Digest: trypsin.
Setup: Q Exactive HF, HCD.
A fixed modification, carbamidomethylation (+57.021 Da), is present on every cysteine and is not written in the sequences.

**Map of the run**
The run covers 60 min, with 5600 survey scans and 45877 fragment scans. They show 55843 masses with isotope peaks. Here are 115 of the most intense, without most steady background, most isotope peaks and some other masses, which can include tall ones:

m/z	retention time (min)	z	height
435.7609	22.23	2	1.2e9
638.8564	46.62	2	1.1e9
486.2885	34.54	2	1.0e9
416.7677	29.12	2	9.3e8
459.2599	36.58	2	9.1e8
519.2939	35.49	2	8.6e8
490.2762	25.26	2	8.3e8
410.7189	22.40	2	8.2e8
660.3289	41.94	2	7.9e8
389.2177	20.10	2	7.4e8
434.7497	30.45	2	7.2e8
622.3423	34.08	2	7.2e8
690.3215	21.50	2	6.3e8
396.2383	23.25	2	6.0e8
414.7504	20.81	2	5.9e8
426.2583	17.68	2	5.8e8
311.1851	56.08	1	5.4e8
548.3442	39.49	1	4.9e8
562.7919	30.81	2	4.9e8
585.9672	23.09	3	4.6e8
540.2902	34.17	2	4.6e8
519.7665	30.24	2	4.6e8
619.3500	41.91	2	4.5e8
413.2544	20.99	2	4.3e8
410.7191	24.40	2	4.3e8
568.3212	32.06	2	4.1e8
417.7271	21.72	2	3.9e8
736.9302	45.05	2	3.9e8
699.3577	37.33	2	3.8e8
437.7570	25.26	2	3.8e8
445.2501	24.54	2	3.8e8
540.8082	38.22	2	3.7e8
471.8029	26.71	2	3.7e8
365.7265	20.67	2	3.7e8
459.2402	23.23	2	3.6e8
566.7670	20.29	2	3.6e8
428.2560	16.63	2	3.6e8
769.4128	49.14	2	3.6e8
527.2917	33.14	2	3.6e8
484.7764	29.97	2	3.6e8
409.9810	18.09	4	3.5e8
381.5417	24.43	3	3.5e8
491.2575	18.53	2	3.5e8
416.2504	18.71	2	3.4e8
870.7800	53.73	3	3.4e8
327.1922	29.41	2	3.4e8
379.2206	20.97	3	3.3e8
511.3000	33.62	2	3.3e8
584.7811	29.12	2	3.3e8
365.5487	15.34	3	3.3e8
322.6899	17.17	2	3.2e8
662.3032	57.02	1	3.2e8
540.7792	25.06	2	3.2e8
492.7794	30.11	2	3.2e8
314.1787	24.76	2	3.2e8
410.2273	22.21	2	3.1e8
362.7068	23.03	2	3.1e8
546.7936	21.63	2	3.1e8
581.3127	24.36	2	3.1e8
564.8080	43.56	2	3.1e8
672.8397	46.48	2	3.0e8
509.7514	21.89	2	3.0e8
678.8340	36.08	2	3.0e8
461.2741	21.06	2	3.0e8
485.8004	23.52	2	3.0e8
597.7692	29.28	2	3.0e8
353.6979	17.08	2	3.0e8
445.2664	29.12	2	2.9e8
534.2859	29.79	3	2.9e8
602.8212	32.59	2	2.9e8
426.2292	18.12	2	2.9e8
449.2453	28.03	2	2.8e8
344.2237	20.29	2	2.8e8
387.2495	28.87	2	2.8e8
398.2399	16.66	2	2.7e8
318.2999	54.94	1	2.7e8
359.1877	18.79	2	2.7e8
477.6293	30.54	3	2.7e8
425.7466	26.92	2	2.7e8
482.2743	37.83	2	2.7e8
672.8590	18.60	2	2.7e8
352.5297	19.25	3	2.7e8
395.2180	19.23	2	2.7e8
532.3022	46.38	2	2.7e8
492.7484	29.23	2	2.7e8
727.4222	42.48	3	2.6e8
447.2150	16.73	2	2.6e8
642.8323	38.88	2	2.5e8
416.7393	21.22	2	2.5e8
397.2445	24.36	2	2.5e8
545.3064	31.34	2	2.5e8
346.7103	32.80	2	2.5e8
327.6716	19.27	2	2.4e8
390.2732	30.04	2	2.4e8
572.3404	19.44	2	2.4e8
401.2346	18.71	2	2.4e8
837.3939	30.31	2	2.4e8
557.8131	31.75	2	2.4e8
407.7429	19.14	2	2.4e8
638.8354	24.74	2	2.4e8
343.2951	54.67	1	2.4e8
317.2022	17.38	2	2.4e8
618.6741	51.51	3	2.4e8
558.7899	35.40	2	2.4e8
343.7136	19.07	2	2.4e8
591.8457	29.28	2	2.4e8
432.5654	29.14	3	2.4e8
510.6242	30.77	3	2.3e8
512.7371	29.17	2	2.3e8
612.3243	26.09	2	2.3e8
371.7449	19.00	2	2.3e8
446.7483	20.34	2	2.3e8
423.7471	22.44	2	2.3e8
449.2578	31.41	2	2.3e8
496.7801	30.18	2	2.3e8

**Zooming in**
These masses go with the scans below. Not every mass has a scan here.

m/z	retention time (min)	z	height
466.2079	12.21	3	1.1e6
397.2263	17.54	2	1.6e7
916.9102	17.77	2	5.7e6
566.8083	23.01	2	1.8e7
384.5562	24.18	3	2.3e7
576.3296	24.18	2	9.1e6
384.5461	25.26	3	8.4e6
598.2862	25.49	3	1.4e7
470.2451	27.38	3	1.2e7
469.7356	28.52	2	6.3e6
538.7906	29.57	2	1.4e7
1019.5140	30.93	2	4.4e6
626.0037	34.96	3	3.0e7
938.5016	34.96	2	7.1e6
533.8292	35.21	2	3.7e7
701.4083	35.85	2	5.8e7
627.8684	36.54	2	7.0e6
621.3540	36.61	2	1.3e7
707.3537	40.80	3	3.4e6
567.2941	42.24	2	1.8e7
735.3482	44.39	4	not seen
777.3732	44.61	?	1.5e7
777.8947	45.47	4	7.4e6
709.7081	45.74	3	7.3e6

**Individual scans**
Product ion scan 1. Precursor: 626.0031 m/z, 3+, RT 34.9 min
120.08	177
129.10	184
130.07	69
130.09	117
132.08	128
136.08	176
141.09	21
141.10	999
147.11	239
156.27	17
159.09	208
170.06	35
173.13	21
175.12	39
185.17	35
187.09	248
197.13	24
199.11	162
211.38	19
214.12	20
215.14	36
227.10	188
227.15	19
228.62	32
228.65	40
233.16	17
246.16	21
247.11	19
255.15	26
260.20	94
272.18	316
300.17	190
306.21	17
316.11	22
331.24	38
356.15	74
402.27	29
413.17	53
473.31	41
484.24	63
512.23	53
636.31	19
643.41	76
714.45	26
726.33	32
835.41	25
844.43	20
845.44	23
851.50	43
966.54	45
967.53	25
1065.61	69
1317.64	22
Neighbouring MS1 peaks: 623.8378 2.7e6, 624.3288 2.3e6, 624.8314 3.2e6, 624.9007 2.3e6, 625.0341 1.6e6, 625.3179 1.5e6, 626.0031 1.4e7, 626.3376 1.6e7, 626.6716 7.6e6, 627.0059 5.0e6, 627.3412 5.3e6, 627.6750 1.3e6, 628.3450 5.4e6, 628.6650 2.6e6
Fragment assignments: [(147.11, "y1 +K"), (260.20, "y2 +L"), (331.24, "y3 +A"), (402.27, "y4 +A"), (473.31, "y5 +A"), (643.41, "y7 +GI"), (714.45, "y8 +A"), (851.50, "y9 +H"), (966.54, "y10 +D"), (1065.61, "y11 +V"), (300.17, "b2 +LW"), (129.10, "y1-H2O"), (130.09, "y1-NH3"), (272.18, "a2"), (214.12, "AAA internal"), (316.11, "EEG internal"), (356.15, "PEE internal"), (413.17, "PEEG internal"), (512.23, "PEEGV internal"), (159.09, "immonium W")]
Peptide: LWPEEGVVDHAGIAAALK
Conf.: firm, 99%

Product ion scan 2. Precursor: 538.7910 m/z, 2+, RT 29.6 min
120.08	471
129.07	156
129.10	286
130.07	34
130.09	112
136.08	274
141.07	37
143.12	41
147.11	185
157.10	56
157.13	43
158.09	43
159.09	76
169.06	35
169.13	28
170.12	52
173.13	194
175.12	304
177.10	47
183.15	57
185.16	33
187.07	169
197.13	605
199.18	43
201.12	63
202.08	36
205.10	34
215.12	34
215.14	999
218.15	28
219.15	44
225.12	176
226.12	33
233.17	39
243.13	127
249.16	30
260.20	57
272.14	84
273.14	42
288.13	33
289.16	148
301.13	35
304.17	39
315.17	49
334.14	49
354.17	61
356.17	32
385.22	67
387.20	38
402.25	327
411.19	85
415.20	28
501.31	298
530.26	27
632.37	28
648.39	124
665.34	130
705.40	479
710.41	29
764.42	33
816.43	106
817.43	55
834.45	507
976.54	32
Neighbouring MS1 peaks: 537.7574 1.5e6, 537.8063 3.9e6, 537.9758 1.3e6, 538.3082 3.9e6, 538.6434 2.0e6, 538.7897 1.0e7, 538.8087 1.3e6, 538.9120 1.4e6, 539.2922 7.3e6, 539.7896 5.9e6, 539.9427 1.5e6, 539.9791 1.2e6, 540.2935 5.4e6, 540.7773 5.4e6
Fragment assignments: [(175.12, "y1 +R"), (289.16, "y2 +N"), (402.25, "y3 +L"), (501.31, "y4 +V"), (648.39, "y5 +F"), (705.40, "y6 +G"), (834.45, "y7 +E"), (243.13, "b2 +EI"), (158.09, "y1-NH3"), (272.14, "y2-NH3"), (385.22, "y3-NH3"), (816.43, "y7-H2O"), (817.43, "y7-NH3"), (225.12, "b2-H2O"), (354.17, "b3-H2O"), (411.19, "b4-H2O"), (215.14, "a2"), (169.06, "EG-H2O internal"), (177.10, "GF-CO internal"), (187.07, "EG internal"), (205.10, "GF internal"), (304.17, "GFV internal"), (334.14, "EGF internal"), (120.08, "immonium F")]
Peptide: EIEGFVLNR
Conf.: firm, 99%

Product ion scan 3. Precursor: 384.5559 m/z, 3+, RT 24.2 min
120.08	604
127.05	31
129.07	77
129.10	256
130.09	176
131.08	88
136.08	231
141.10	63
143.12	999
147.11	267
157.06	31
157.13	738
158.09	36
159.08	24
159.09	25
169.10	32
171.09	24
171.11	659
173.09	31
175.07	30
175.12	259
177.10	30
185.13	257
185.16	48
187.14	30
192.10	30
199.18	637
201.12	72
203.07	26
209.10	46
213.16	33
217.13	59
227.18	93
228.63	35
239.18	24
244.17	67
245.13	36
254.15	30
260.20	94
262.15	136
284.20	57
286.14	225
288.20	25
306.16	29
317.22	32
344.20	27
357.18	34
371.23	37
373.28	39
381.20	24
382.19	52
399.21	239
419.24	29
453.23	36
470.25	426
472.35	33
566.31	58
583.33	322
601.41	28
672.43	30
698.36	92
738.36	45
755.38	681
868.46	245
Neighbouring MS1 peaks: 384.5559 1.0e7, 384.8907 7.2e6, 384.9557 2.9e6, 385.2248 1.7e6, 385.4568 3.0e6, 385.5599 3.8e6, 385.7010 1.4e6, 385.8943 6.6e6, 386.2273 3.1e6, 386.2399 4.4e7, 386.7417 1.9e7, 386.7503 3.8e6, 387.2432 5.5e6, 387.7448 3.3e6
Fragment assignments: [(175.12, "y1 +R"), (262.15, "y2 +S"), (399.21, "y3 +H"), (470.25, "y4 +A"), (583.33, "y5 +I"), (698.36, "y6 +D"), (755.38, "y7 +G"), (868.46, "y8 +I"), (171.11, "b2 +VA"), (284.20, "b3 +I"), (158.09, "y1-NH3"), (381.20, "y3-H2O"), (382.19, "y3-NH3"), (453.23, "y4-NH3"), (566.31, "y5-NH3"), (738.36, "y7-NH3"), (143.12, "a2"), (157.13, "AI-CO internal"), (185.13, "AI internal"), (199.18, "II-CO internal"), (209.10, "AH internal"), (227.18, "II internal"), (286.14, "IGD internal"), (357.18, "GDIA internal")]
Peptide: VAIIGDIAHSR
Conf.: firm, 99%

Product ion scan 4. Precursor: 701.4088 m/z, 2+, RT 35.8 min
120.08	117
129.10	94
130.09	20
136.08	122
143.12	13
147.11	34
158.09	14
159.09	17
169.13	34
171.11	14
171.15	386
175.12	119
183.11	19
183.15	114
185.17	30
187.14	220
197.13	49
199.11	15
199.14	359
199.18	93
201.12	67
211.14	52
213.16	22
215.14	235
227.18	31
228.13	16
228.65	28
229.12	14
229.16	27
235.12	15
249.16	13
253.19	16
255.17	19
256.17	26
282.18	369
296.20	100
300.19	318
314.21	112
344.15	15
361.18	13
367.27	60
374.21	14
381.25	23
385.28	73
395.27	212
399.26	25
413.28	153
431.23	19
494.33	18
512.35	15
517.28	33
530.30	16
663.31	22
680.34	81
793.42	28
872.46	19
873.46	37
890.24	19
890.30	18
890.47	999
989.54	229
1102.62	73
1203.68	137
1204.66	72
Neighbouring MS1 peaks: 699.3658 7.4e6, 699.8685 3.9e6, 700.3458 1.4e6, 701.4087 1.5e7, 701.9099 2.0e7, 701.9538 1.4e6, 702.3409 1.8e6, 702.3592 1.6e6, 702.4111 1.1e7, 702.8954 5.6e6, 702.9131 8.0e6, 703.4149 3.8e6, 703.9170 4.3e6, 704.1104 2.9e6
Fragment assignments: [(175.12, "y1 +R"), (361.18, "y3 +GE"), (517.28, "y5 +GV"), (680.34, "y6 +Y"), (793.42, "y7 +I"), (890.47, "y8 +P"), (989.54, "y9 +V"), (1102.62, "y10 +I"), (1203.68, "y11 +T"), (199.14, "b2 +VV"), (300.19, "b3 +T"), (413.28, "b4 +I"), (512.35, "b5 +V"), (158.09, "y1-NH3"), (344.15, "y3-NH3"), (663.31, "y6-NH3"), (872.46, "y8-H2O"), (873.46, "y8-NH3"), (282.18, "b3-H2O"), (395.27, "b4-H2O"), (494.33, "b5-H2O"), (171.15, "a2"), (385.28, "a4"), (169.13, "VP-CO internal"), (183.11, "VT-H2O internal"), (183.15, "PI-CO internal"), (185.17, "IV-CO internal"), (187.14, "TI-CO internal"), (197.13, "VP internal"), (201.12, "VT internal"), (211.14, "PI internal"), (213.16, "IV internal"), (215.14, "TI internal"), (296.20, "VTI-H2O internal"), (314.21, "VTI internal"), (431.23, "PIYG internal"), (530.30, "PIYGV internal"), (136.08, "immonium Y")]
Peptide: VVTIVPIYGVGER
Conf.: firm, 99%

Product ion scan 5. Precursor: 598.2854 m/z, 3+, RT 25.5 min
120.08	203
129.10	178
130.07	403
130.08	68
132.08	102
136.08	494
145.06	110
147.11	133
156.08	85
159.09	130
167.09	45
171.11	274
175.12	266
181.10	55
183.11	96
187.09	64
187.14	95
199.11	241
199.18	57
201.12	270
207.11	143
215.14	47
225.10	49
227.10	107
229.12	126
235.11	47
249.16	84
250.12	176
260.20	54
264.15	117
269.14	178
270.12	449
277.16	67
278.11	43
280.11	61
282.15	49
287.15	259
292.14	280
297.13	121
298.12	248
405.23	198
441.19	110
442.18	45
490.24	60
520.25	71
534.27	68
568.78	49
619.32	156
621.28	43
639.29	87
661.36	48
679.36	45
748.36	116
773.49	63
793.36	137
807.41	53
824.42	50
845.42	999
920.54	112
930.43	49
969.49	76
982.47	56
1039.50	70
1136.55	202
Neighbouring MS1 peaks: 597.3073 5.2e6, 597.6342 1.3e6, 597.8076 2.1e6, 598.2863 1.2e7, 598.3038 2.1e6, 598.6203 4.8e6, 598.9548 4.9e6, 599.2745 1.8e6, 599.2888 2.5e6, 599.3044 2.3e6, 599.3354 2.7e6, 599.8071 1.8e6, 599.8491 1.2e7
Fragment assignments: [(175.12, "y1 +R"), (405.23, "y3 +VM"), (520.25, "y4 +D"), (619.32, "y5 +V"), (748.36, "y6 +E"), (845.42, "y7 +P"), (982.47, "y8 +H"), (1039.50, "y9 +G"), (1136.55, "y10 +P"), (568.78, "y10++"), (297.13, "b2-H2O"), (298.12, "b2-NH3"), (639.29, "b6-H2O"), (793.36, "b8-H2O"), (930.43, "b9-H2O"), (287.15, "a2"), (292.14, "PGH internal"), (490.24, "PTPGH internal"), (159.09, "immonium W")]
Peptide: QWGSPTPGHPEVDVMR
Conf.: firm, 99%

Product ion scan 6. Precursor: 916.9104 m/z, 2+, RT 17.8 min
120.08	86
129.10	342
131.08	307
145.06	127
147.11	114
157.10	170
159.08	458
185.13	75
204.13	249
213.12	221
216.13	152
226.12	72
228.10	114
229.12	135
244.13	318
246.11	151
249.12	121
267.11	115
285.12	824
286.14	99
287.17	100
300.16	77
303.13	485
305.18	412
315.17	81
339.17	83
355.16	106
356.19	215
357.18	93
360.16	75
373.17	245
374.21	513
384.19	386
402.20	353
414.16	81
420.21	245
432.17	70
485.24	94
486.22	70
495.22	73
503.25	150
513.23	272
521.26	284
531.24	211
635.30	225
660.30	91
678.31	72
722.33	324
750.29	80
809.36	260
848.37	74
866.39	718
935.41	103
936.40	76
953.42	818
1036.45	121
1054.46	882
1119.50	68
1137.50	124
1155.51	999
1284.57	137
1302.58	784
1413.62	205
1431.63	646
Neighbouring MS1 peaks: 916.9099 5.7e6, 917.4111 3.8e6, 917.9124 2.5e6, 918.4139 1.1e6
Fragment assignments: [(147.11, "y1 +K"), (204.13, "y2 +G"), (305.18, "y3 +T"), (420.21, "y4 +D"), (521.26, "y5 +T"), (635.30, "y6 +N"), (722.33, "y7 +S"), (809.36, "y8 +S"), (866.39, "y9 +G"), (953.42, "y10 +S"), (1054.46, "y11 +T"), (1155.51, "y12 +T"), (1302.58, "y13 +F"), (1431.63, "y14 +E"), (159.08, "b2 +SA"), (246.11, "b3 +S"), (303.13, "b4 +G"), (402.20, "b5 +V"), (531.24, "b6 +E"), (678.31, "b7 +F"), (1413.62, "b15"), (129.10, "y1-H2O"), (287.17, "y3-H2O"), (503.25, "y5-H2O"), (848.37, "y9-H2O"), (935.41, "y10-H2O"), (936.40, "y10-NH3"), (1036.45, "y11-H2O"), (1137.50, "y12-H2O"), (1284.57, "y13-H2O"), (228.10, "b3-H2O"), (285.12, "b4-H2O"), (384.19, "b5-H2O"), (513.23, "b6-H2O"), (660.30, "b7-H2O"), (131.08, "a2"), (374.21, "a5"), (145.06, "SG internal"), (157.10, "GV internal"), (226.12, "SGV-H2O internal"), (229.12, "VE internal"), (244.13, "SGV internal"), (249.12, "FT internal"), (286.14, "GVE internal"), (315.17, "ASGV internal"), (373.17, "SGVE internal"), (120.08, "immonium F")]
Peptide: SASGVEFTTSGSSNTDTGK
Conf.: firm, 99%

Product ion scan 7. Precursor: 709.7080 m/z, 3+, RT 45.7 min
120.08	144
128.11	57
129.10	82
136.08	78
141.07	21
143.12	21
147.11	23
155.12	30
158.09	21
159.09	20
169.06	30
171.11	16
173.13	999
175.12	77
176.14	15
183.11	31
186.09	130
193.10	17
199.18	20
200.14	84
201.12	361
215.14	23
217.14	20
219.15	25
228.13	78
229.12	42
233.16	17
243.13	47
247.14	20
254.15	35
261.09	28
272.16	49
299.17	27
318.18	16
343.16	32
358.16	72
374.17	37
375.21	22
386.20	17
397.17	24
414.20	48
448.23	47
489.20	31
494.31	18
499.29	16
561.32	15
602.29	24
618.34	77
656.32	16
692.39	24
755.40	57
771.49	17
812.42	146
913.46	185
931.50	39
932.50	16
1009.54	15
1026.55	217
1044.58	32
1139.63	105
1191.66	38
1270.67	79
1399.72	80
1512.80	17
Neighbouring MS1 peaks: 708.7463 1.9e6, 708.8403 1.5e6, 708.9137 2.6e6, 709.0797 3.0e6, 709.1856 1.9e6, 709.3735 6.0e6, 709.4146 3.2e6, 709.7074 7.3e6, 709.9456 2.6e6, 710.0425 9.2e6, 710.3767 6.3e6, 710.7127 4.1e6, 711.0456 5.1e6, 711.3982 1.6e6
Fragment assignments: [(175.12, "y1 +R"), (448.23, "y3 +SW"), (561.32, "y4 +I"), (618.34, "y5 +G"), (755.40, "y6 +H"), (812.42, "y7 +G"), (913.46, "y8 +T"), (1026.55, "y9 +L"), (1139.63, "y10 +I"), (1270.67, "y11 +M"), (1399.72, "y12 +E"), (1512.80, "y13 +I"), (201.12, "b2 +TV"), (272.16, "b3 +A"), (386.20, "b4 +N"), (499.29, "b5 +L"), (158.09, "y1-NH3"), (183.11, "b2-H2O"), (254.15, "b3-H2O"), (173.13, "a2"), (143.12, "VA-CO internal"), (171.11, "VA internal"), (186.09, "AN internal"), (200.14, "NL-CO internal"), (215.14, "LT internal"), (228.13, "NL internal"), (229.12, "LD internal"), (243.13, "IE internal"), (261.09, "EM internal"), (299.17, "ANL internal"), (343.16, "NLD internal"), (358.16, "DIE internal"), (374.17, "IEM internal"), (414.20, "ANLD internal"), (489.20, "DIEM internal"), (159.09, "immonium W")]
Peptide: TVANLDIEMILTGHGISWR via the M+1 peak
Conf.: firm, 99%

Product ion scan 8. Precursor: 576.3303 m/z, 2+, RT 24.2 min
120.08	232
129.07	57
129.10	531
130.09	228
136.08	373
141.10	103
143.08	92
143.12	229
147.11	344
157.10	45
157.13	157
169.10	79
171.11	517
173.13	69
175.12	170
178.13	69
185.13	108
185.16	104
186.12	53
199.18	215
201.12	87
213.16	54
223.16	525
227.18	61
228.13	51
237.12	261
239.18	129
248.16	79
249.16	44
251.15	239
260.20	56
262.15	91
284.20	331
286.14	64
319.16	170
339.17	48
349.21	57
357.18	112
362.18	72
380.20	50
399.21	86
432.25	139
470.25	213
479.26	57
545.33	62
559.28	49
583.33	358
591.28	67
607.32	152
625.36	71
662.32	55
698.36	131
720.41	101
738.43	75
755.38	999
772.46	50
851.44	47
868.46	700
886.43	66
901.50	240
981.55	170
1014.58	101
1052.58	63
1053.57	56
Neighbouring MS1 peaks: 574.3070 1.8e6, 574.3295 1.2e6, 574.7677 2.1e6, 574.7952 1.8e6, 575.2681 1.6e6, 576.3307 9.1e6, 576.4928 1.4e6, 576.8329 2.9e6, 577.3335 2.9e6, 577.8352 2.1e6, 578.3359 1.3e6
The same neutral mass as scan 3, at another charge and at about the same time. Recurring here: scan 3's y1, y2, y3, y4, y5, y6, y7 and y8.
Fragment assignments: [(175.12, "y1 +R"), (262.15, "y2 +S"), (399.21, "y3 +H"), (470.25, "y4 +A"), (583.33, "y5 +I"), (698.36, "y6 +D"), (755.38, "y7 +G"), (868.46, "y8 +I"), (981.55, "y9 +I"), (1052.58, "y10 +A"), (171.11, "b2 +VA"), (284.20, "b3 +I"), (851.44, "y8-NH3"), (143.12, "a2"), (286.14, "IGD internal"), (357.18, "GDIA internal")]
Peptide: VAIIGDIAHSR
Conf.: firm, 99%

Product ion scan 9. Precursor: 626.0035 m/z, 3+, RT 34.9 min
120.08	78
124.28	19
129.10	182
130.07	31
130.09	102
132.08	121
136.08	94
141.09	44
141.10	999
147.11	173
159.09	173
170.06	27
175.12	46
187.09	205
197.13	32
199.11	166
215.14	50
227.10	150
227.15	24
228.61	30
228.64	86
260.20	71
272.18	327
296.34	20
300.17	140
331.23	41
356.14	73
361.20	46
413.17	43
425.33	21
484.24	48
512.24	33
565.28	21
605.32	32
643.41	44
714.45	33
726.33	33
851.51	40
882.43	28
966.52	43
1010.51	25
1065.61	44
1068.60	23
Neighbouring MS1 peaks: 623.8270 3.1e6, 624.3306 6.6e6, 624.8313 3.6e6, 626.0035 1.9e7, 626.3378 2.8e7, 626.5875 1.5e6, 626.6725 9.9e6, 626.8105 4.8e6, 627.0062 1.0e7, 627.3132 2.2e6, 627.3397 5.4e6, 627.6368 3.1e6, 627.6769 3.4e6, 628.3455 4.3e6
Same precursor as scan 1 and at about the same time. Recurring here: that scan's y1, y2, y3, y7, y8, y9, y10 and y11.
Fragment assignments: [(147.11, "y1 +K"), (260.20, "y2 +L"), (331.23, "y3 +A"), (643.41, "y7"), (714.45, "y8 +A"), (851.51, "y9 +H"), (966.52, "y10 +D"), (1065.61, "y11 +V"), (300.17, "b2 +LW"), (129.10, "y1-H2O"), (130.09, "y1-NH3"), (228.64, "y5-NH3++"), (272.18, "a2"), (356.14, "PEE internal"), (413.17, "PEEG internal"), (159.09, "immonium W")]
Peptide: LWPEEGVVDHAGIAAALK
Conf.: firm, 99%

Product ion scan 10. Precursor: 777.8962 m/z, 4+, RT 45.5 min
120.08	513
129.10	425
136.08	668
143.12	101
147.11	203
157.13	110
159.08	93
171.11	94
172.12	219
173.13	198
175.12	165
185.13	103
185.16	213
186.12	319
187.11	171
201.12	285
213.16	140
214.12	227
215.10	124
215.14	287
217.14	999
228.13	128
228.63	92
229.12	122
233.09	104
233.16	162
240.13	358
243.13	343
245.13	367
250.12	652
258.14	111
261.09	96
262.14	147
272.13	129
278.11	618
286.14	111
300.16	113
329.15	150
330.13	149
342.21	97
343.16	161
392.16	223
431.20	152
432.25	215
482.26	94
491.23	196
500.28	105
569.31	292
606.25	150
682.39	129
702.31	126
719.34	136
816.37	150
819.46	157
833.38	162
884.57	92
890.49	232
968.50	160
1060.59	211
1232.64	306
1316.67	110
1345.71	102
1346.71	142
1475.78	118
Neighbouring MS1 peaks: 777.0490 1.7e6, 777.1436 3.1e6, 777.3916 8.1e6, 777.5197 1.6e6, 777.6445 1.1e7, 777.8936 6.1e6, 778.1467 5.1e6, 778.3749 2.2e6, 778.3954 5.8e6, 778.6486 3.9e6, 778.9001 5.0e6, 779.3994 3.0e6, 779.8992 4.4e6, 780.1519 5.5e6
Fragment assignments: [(147.11, "y1 +K"), (262.14, "y2 +D"), (432.25, "y4 +GL"), (569.31, "y5 +H"), (682.39, "y6 +I"), (228.13, "y6+++"), (819.46, "y7 +H"), (890.49, "y8 +A"), (1060.59, "y10 +GI"), (1232.64, "y12 +GD"), (278.11, "b2 +NY"), (392.16, "b3 +N"), (491.23, "b4 +V"), (606.25, "b5 +D"), (719.34, "b6 +L"), (833.38, "b7 +N"), (129.10, "y1-H2O"), (261.09, "b2-NH3"), (702.31, "b6-NH3"), (250.12, "a2"), (240.13, "VGT-H2O internal"), (258.14, "VGT internal"), (272.13, "DVG internal"), (286.14, "IGD internal"), (300.16, "EIG internal"), (329.15, "NVD internal"), (330.13, "VDD internal"), (342.21, "VIE internal"), (343.16, "DLN internal"), (136.08, "immonium Y")]
Peptide: NYNVDLNVDDVGTVIEIGDGIAHIHGLDK via the M+3 peak
Conf.: firm, 99%

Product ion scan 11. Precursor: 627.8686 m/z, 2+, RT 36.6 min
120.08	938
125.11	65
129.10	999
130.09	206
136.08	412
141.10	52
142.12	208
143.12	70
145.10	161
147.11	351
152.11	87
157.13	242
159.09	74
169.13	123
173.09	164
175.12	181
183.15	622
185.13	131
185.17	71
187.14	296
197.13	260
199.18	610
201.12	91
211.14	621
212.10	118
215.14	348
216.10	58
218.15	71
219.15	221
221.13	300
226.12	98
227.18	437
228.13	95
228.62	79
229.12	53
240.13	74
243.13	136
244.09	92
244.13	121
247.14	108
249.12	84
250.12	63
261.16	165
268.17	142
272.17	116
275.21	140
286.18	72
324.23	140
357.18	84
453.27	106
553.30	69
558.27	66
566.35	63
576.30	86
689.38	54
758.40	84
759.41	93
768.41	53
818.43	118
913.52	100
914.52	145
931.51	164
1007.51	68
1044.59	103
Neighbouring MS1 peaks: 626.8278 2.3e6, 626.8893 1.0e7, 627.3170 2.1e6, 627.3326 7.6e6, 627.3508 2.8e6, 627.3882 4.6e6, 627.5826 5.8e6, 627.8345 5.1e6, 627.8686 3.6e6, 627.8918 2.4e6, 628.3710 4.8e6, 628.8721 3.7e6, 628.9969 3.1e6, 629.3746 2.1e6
Fragment assignments: [(147.11, "y1 +K"), (261.16, "y2 +N"), (576.30, "y5 +SDI"), (689.38, "y6 +I"), (818.43, "y7 +E"), (931.51, "y8 +L"), (1044.59, "y9 +L"), (211.14, "b2 +IP"), (324.23, "b3 +L"), (566.35, "b5 +LE"), (129.10, "y1-H2O"), (130.09, "y1-NH3"), (244.13, "y2-NH3"), (183.15, "a2"), (453.27, "PLLE internal")]
Peptide: IPLLEISDINK
Conf.: firm, 99%

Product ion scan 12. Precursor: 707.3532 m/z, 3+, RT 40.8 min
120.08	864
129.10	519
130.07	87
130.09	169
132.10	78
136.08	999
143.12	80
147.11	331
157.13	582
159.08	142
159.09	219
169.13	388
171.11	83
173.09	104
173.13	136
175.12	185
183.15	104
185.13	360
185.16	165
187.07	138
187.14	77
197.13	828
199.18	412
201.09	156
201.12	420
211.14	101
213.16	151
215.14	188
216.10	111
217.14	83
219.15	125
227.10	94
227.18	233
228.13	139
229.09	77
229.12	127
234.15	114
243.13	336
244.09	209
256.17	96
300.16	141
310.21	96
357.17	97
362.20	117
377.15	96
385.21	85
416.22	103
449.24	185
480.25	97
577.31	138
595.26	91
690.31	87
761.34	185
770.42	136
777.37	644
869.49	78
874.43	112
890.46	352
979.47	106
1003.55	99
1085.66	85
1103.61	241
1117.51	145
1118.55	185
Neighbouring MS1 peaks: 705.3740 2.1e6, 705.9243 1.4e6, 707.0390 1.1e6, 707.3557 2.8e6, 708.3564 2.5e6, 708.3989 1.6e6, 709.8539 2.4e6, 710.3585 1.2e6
Fragment assignments: [(147.11, "y1 +K"), (362.20, "y3 +SQ"), (449.24, "y4 +S"), (777.37, "y7 +AEQ"), (890.46, "y8 +L"), (1003.55, "y9 +L"), (185.13, "b2 +AI"), (256.17, "b3 +A"), (385.21, "b4 +E"), (761.34, "b7 +FND"), (874.43, "b8 +I"), (1117.51, "b10 +QD"), (129.10, "y1-H2O"), (130.09, "y1-NH3"), (173.09, "y3-NH3++"), (157.13, "a2"), (377.15, "FND internal"), (120.08, "immonium F")]
Peptide: AIAEFNDIQDLLAEQSSQK
Conf.: firm, 99%

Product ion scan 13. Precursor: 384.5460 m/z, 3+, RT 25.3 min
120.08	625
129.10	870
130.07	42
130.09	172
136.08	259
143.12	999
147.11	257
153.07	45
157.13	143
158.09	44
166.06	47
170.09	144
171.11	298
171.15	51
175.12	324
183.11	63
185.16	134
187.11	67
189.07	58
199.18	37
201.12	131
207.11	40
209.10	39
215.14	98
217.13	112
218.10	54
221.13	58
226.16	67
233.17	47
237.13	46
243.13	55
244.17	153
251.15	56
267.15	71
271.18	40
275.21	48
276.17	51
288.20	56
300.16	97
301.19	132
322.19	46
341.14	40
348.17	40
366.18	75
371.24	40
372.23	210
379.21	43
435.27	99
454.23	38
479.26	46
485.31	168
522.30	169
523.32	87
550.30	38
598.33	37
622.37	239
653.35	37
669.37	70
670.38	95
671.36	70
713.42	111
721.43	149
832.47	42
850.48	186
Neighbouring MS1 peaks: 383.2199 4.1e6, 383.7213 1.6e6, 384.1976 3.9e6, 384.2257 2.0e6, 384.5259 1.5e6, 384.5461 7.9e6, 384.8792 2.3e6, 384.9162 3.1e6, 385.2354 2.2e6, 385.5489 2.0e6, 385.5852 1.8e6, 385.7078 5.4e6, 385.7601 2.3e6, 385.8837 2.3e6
Fragment assignments: [(147.11, "y1 +K"), (244.17, "y2 +P"), (301.19, "y3 +G"), (372.23, "y4 +A"), (485.31, "y5 +L"), (622.37, "y6 +H"), (721.43, "y7 +V"), (850.48, "y8 +E"), (189.07, "b2 +MG"), (129.10, "y1-H2O"), (130.09, "y1-NH3"), (226.16, "y2-H2O"), (832.47, "y8-H2O"), (300.16, "GIE internal"), (322.19, "HLA internal"), (348.17, "EVH-H2O internal"), (366.18, "EVH internal"), (379.21, "HLAG internal"), (479.26, "IEVH internal")]
Peptide: MGIEVHLAGPK
Conf.: firm, 99%

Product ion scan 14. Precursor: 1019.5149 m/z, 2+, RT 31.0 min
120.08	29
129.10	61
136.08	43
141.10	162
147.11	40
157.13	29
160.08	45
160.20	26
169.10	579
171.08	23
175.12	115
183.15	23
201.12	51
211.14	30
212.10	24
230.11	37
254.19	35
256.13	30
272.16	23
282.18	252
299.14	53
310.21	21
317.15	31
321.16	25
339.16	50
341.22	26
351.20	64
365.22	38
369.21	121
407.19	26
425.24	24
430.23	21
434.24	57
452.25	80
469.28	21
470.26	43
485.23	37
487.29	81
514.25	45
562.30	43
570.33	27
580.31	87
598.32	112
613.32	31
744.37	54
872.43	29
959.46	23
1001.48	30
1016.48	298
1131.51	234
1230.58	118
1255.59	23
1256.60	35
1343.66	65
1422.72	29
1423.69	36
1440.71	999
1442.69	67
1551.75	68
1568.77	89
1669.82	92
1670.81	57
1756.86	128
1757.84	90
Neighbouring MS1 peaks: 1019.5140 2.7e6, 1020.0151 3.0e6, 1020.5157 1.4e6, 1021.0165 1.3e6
Fragment assignments: [(175.12, "y1 +R"), (744.37, "y6"), (872.43, "y7 +Q"), (959.46, "y8 +S"), (1016.48, "y9 +G"), (1131.51, "y10 +D"), (1230.58, "y11 +V"), (1343.66, "y12 +L"), (1440.71, "y13 +P"), (1568.77, "y14 +Q"), (1669.82, "y15 +T"), (1756.86, "y16 +S"), (169.10, "b2 +PA"), (282.18, "b3 +I"), (369.21, "b4 +S"), (470.26, "b5 +T"), (598.32, "b6 +Q"), (1422.72, "y13-H2O"), (1423.69, "y13-NH3"), (1551.75, "y14-NH3"), (351.20, "b4-H2O"), (452.25, "b5-H2O"), (580.31, "b6-H2O"), (141.10, "a2"), (254.19, "a3"), (341.22, "a4"), (570.33, "a6"), (183.15, "PL-CO internal"), (201.12, "IS internal"), (211.14, "PL internal"), (212.10, "TQ-H2O internal"), (230.11, "TQ internal"), (272.16, "AIS internal"), (299.14, "STQ-H2O internal"), (310.21, "PLV internal"), (317.15, "STQ internal"), (407.19, "GSYV internal"), (425.24, "PLVD internal"), (430.23, "ISTQ internal"), (136.08, "immonium Y")]
Peptide: PAISTQPLVDGSQYGSYVR
Conf.: firm, 99%

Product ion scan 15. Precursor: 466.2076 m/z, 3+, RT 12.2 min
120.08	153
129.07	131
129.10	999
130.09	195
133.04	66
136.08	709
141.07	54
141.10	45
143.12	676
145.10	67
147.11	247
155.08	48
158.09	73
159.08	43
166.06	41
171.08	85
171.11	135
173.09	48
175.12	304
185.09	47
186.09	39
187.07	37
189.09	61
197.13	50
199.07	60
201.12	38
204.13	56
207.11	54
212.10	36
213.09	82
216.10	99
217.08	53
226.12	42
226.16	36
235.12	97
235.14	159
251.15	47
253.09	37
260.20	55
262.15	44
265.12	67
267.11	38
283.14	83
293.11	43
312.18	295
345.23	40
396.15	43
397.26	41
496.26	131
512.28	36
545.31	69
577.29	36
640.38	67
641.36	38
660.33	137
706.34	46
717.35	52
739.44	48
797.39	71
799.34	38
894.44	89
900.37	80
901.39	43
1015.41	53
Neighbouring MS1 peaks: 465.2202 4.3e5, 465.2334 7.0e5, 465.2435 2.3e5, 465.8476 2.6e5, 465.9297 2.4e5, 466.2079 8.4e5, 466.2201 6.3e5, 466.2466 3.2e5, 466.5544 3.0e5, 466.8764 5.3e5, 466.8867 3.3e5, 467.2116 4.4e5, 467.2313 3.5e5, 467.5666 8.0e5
Fragment assignments: [(175.12, "y1 +R"), (312.18, "y2 +H"), (799.34, "y6"), (900.37, "y7 +T"), (1015.41, "y8 +D"), (171.11, "b2 +GI"), (158.09, "y1-NH3"), (143.12, "a2")]
Peptide: GINPDTNEEDHR
Conf.: firm, 99%

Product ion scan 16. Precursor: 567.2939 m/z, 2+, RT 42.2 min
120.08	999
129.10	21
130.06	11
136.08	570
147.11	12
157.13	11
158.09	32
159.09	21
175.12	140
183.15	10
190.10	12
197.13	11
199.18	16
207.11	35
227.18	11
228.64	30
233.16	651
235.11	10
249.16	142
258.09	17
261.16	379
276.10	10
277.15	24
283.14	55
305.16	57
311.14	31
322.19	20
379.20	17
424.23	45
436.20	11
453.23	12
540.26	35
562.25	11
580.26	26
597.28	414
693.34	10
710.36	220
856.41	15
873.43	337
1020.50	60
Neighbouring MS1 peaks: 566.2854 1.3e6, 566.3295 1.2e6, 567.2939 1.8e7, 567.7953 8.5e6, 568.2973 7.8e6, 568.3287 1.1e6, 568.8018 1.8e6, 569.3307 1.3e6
Fragment assignments: [(175.12, "y1 +R"), (322.19, "y2 +F"), (453.23, "y3 +M"), (540.26, "y4 +S"), (597.28, "y5 +G"), (710.36, "y6 +I"), (873.43, "y7 +Y"), (1020.50, "y8 +F"), (261.16, "b2 +LF"), (424.23, "b3 +Y"), (158.09, "y1-NH3"), (305.16, "y2-NH3"), (436.20, "y3-NH3"), (580.26, "y5-NH3"), (693.34, "y6-NH3"), (856.41, "y7-NH3"), (233.16, "a2"), (249.16, "YI-CO internal"), (258.09, "GSM-H2O internal"), (276.10, "GSM internal"), (277.15, "YI internal"), (283.14, "FY-CO internal"), (311.14, "FY internal"), (120.08, "immonium F"), (136.08, "immonium Y")]
Peptide: LFYIGSMFR
Conf.: firm, 99%

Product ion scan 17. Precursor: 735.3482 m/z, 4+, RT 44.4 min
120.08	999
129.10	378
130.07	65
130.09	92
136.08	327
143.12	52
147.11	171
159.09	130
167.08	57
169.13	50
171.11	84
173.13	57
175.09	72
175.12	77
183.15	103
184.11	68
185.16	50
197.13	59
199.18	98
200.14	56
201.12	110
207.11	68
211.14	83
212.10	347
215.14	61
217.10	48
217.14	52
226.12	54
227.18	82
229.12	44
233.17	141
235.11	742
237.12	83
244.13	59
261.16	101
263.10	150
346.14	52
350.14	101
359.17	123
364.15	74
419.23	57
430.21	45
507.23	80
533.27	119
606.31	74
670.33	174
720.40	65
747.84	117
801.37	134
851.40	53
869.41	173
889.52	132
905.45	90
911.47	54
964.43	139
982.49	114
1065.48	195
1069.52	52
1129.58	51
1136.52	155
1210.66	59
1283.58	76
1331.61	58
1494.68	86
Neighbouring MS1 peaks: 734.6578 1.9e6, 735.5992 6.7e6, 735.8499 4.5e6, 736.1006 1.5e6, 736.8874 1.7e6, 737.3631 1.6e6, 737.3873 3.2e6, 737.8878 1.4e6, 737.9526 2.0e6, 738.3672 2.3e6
Fragment assignments: [(147.11, "y1 +K"), (419.23, "y4 +SGQ"), (533.27, "y5 +N"), (670.33, "y6 +H"), (801.37, "y7 +M"), (964.43, "y8 +Y"), (1065.48, "y9 +T"), (1136.52, "y10 +A"), (1283.58, "y11 +F"), (1494.68, "y13 +PN"), (747.84, "y13++"), (263.10, "b2 +DF"), (364.15, "b3 +T"), (869.41, "b7"), (982.49, "b8 +L"), (1331.61, "b11 +FSD"), (129.10, "y1-H2O"), (130.09, "y1-NH3"), (346.14, "b3-H2O"), (851.40, "b7-H2O"), (235.11, "a2"), (183.15, "LP-CO internal"), (184.11, "PN-CO internal"), (201.12, "DL-CO internal"), (211.14, "LP internal"), (212.10, "PN internal"), (229.12, "DL internal"), (233.17, "LF-CO internal"), (244.13, "DK internal"), (261.16, "LF internal"), (350.14, "FSD internal"), (359.17, "PNF internal"), (430.21, "PNFA internal"), (120.08, "immonium F"), (136.08, "immonium Y")]
Peptide: DFTYDKVLFSDLPNFATYMHNSGQK
Conf.: firm, 99%

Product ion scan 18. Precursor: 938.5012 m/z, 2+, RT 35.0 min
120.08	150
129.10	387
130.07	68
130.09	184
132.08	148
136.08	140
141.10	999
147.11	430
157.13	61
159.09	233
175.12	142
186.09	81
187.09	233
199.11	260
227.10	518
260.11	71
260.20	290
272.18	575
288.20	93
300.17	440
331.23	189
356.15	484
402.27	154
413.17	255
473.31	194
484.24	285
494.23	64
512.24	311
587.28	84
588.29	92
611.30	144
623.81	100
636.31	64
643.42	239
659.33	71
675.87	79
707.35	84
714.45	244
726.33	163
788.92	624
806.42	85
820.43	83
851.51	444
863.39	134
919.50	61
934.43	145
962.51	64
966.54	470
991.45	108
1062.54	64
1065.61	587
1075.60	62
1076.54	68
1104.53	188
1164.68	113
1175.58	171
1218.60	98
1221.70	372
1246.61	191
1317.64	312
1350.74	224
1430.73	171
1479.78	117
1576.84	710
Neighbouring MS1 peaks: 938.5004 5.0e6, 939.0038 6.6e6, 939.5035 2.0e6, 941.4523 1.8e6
Same neutral mass as scan 1, in a different charge state and at about the same time. Shared peaks include that scan's y3, y4, y5, y7, y8, y9, y10 and y11.
Fragment assignments: [(147.11, "y1 +K"), (260.20, "y2 +L"), (331.23, "y3 +A"), (402.27, "y4 +A"), (473.31, "y5 +A"), (643.42, "y7 +GI"), (714.45, "y8 +A"), (851.51, "y9 +H"), (966.54, "y10 +D"), (1065.61, "y11 +V"), (1164.68, "y12 +V"), (1221.70, "y13 +G"), (1350.74, "y14 +E"), (675.87, "y14++"), (1479.78, "y15 +E"), (1576.84, "y16 +P"), (788.92, "y16++"), (300.17, "b2 +LW"), (129.10, "y1-H2O"), (130.09, "y1-NH3"), (272.18, "a2"), (199.11, "PE-CO internal"), (227.10, "PE internal"), (356.15, "PEE internal"), (413.17, "PEEG internal"), (512.24, "PEEGV internal"), (611.30, "PEEGVV internal"), (159.09, "immonium W")]
Peptide: LWPEEGVVDHAGIAAALK
Conf.: firm, 99%

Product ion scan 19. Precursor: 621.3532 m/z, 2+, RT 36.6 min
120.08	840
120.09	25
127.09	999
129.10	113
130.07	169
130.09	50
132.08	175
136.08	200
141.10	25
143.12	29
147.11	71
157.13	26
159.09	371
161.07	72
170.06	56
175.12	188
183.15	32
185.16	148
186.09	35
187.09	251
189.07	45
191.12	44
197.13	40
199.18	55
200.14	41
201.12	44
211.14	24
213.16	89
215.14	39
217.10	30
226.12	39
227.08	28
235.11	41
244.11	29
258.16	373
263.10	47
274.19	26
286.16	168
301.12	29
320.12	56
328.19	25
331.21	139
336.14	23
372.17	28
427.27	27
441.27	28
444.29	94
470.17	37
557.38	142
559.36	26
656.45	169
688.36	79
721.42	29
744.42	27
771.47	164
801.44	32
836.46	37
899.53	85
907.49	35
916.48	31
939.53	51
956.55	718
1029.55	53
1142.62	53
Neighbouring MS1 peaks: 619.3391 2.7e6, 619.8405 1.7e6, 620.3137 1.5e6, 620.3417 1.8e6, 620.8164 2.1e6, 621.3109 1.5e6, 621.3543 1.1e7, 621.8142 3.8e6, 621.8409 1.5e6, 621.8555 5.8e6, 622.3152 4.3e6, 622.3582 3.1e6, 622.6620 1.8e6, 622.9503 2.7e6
Fragment assignments: [(175.12, "y1 +R"), (274.19, "y2 +V"), (331.21, "y3 +G"), (444.29, "y4 +L"), (557.38, "y5 +L"), (656.45, "y6 +V"), (771.47, "y7 +D"), (899.53, "y8 +Q"), (956.55, "y9 +G"), (1142.62, "y10 +W"), (286.16, "b2 +VW"), (427.27, "y4-NH3"), (939.53, "y9-NH3"), (258.16, "a2"), (301.12, "GQD internal"), (328.19, "DVL internal"), (441.27, "DVLL internal"), (159.09, "immonium W")]
Peptide: VWGQDVLLGVR
Conf.: firm, 99%
Another precursor seems to contribute: GMFADGGVTFLK (2+, m/z 621.81): y1 147.11, b2 189.07, b3 336.14, y7 721.42, y8 836.46, y9 907.49

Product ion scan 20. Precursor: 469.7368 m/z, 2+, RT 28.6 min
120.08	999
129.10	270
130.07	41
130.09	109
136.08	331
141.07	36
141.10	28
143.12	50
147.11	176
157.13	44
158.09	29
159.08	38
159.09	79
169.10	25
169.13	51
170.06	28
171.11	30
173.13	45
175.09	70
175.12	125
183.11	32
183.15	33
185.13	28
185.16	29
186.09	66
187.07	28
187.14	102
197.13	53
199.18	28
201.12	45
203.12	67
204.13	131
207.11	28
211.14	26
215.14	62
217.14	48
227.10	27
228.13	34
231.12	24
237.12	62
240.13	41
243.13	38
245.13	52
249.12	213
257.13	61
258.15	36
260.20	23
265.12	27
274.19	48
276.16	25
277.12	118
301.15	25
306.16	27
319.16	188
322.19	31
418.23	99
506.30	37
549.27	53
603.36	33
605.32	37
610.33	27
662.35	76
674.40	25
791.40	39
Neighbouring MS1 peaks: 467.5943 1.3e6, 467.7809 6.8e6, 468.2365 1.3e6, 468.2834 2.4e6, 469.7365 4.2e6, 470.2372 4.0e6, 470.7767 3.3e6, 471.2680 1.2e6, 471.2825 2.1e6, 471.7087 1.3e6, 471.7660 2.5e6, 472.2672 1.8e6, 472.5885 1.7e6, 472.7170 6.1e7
Fragment assignments: [(147.11, "y1 +K"), (204.13, "y2 +G"), (319.16, "y3 +N[+0.9840]"), (418.23, "y4 +V"), (549.27, "y5 +M"), (662.35, "y6 +L"), (791.40, "y7 +E"), (277.12, "b2 +FE"), (129.10, "y1-H2O"), (130.09, "y1-NH3"), (301.15, "y3-H2O"), (249.12, "a2"), (203.12, "MV-CO internal"), (215.14, "EL-CO internal"), (217.14, "LM-CO internal"), (231.12, "MV internal"), (243.13, "EL internal"), (245.13, "LM internal"), (120.08, "immonium F")]
Peptide: FELMVN[+0.9840]GK
Conf.: firm, 99%

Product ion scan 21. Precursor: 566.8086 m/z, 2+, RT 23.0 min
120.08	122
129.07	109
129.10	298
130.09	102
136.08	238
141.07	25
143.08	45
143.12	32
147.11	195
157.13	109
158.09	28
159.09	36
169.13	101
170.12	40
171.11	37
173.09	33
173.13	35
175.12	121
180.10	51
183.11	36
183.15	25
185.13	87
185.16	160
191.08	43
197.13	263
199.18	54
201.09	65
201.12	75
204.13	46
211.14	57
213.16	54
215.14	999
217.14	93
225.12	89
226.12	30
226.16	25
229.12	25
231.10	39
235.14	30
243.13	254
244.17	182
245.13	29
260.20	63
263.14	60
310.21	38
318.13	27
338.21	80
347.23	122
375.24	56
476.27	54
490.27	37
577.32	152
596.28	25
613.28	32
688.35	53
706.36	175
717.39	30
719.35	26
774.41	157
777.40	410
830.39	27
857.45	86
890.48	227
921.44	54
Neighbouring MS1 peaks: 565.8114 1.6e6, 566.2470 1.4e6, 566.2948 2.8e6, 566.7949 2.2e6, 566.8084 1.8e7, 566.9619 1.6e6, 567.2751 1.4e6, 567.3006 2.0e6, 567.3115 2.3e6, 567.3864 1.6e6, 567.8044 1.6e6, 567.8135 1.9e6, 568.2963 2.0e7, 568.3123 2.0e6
Fragment assignments: [(147.11, "y1 +K"), (260.20, "y2 +L"), (347.23, "y3 +S"), (476.27, "y4 +E"), (577.32, "y5 +T"), (706.36, "y6 +E"), (777.40, "y7 +A"), (890.48, "y8 +I"), (243.13, "b2 +EI"), (129.10, "y1-H2O"), (130.09, "y1-NH3"), (688.35, "y6-H2O"), (225.12, "b2-H2O"), (338.21, "b3-H2O"), (215.14, "a2"), (157.13, "IA-CO internal"), (173.09, "AE-CO internal"), (173.13, "SL-CO internal"), (183.11, "SL-H2O internal"), (185.13, "IA internal"), (201.09, "AE internal"), (201.12, "SL internal"), (231.10, "ET internal"), (318.13, "TES internal")]
Peptide: EIIAETESLK
Conf.: firm, 99%

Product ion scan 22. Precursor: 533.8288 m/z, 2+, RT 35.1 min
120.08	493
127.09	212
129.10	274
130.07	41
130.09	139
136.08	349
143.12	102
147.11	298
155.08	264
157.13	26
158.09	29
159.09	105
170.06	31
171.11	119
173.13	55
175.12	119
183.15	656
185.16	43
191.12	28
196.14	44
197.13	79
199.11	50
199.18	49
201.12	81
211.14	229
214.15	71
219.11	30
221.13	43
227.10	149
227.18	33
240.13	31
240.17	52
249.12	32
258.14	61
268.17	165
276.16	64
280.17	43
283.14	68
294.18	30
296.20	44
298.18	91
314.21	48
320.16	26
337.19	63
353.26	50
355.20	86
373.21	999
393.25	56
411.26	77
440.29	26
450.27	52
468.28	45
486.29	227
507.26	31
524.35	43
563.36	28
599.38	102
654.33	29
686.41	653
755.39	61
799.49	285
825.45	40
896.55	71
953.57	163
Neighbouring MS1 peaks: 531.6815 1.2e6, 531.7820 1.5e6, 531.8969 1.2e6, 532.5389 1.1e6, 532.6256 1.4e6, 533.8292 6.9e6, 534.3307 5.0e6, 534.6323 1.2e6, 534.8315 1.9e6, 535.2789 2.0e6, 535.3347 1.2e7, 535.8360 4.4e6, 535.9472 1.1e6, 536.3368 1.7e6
Fragment assignments: [(147.11, "y1 +K"), (276.16, "y2 +E"), (373.21, "y3 +P"), (486.29, "y4 +L"), (599.38, "y5 +I"), (686.41, "y6 +S"), (799.49, "y7 +L"), (896.55, "y8 +P"), (953.57, "y9 +G"), (171.11, "b2 +LG"), (268.17, "b3 +P"), (468.28, "b5 +LS"), (129.10, "y1-H2O"), (130.09, "y1-NH3"), (258.14, "y2-H2O"), (355.20, "y3-H2O"), (450.27, "b5-H2O"), (563.36, "b6-H2O"), (143.12, "a2"), (240.17, "a3"), (440.29, "a5"), (127.09, "GP-CO internal"), (155.08, "GP internal"), (173.13, "LS-CO internal"), (183.15, "PL-CO internal"), (199.11, "PE-CO internal"), (199.18, "IL-CO internal"), (201.12, "LS internal"), (211.14, "PL internal"), (227.10, "PE internal"), (227.18, "IL internal"), (280.17, "PLS-H2O internal"), (296.20, "LSI-H2O internal"), (298.18, "PLS internal"), (314.21, "LSI internal"), (411.26, "PLSI internal")]
Peptide: LGPLSILPEK
Conf.: firm, 99%

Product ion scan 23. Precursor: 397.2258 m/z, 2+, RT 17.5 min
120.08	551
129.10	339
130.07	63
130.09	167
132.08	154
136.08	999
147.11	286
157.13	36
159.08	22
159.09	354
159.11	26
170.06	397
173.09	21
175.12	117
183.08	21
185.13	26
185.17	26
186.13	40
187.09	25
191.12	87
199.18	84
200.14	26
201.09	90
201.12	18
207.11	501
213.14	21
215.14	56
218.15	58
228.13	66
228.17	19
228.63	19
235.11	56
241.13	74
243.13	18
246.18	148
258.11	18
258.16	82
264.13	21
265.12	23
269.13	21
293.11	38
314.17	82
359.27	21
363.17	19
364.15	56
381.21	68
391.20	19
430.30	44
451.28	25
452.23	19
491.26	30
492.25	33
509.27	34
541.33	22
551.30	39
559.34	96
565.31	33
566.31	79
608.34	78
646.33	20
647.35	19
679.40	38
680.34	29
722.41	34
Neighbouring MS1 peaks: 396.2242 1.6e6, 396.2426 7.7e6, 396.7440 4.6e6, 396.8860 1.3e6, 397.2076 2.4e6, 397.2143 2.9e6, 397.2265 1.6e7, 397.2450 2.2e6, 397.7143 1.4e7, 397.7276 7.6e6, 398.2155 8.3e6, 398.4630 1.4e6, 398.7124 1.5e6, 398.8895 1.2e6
Fragment assignments: [(147.11, "y1 +K"), (246.18, "y2 +V"), (359.27, "y3 +I"), (430.30, "y4 +A"), (559.34, "y5 +E"), (722.41, "y6 +Y"), (235.11, "b2 +AY"), (364.15, "b3 +E"), (129.10, "y1-H2O"), (130.09, "y1-NH3"), (228.17, "y2-H2O"), (541.33, "y5-H2O"), (207.11, "a2"), (314.17, "EAI internal"), (136.08, "immonium Y")]
Peptide: AYEAIVK
Conf.: firm, 99%

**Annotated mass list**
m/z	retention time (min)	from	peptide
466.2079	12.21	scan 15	GINPDTNEEDHR
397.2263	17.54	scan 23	AYEAIVK
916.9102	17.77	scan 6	SASGVEFTTSGSSNTDTGK
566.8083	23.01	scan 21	EIIAETESLK
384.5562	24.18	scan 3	VAIIGDIAHSR
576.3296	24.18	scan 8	VAIIGDIAHSR
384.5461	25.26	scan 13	MGIEVHLAGPK
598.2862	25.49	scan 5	QWGSPTPGHPEVDVMR
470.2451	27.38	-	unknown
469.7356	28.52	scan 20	FELMVN[+0.9840]GK
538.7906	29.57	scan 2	EIEGFVLNR
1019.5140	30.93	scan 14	PAISTQPLVDGSQYGSYVR
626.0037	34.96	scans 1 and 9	LWPEEGVVDHAGIAAALK
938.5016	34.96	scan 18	LWPEEGVVDHAGIAAALK
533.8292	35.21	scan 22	LGPLSILPEK
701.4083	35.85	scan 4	VVTIVPIYGVGER
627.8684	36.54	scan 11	IPLLEISDINK
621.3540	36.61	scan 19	VWGQDVLLGVR
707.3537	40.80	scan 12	AIAEFNDIQDLLAEQSSQK
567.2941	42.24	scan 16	LFYIGSMFR
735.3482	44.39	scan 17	DFTYDKVLFSDLPNFATYMHNSGQK
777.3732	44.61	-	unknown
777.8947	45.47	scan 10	NYNVDLNVDDVGTVIEIGDGIAHIHGLDK via the M+3 peak
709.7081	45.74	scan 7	TVANLDIEMILTGHGISWR via the M+1 peak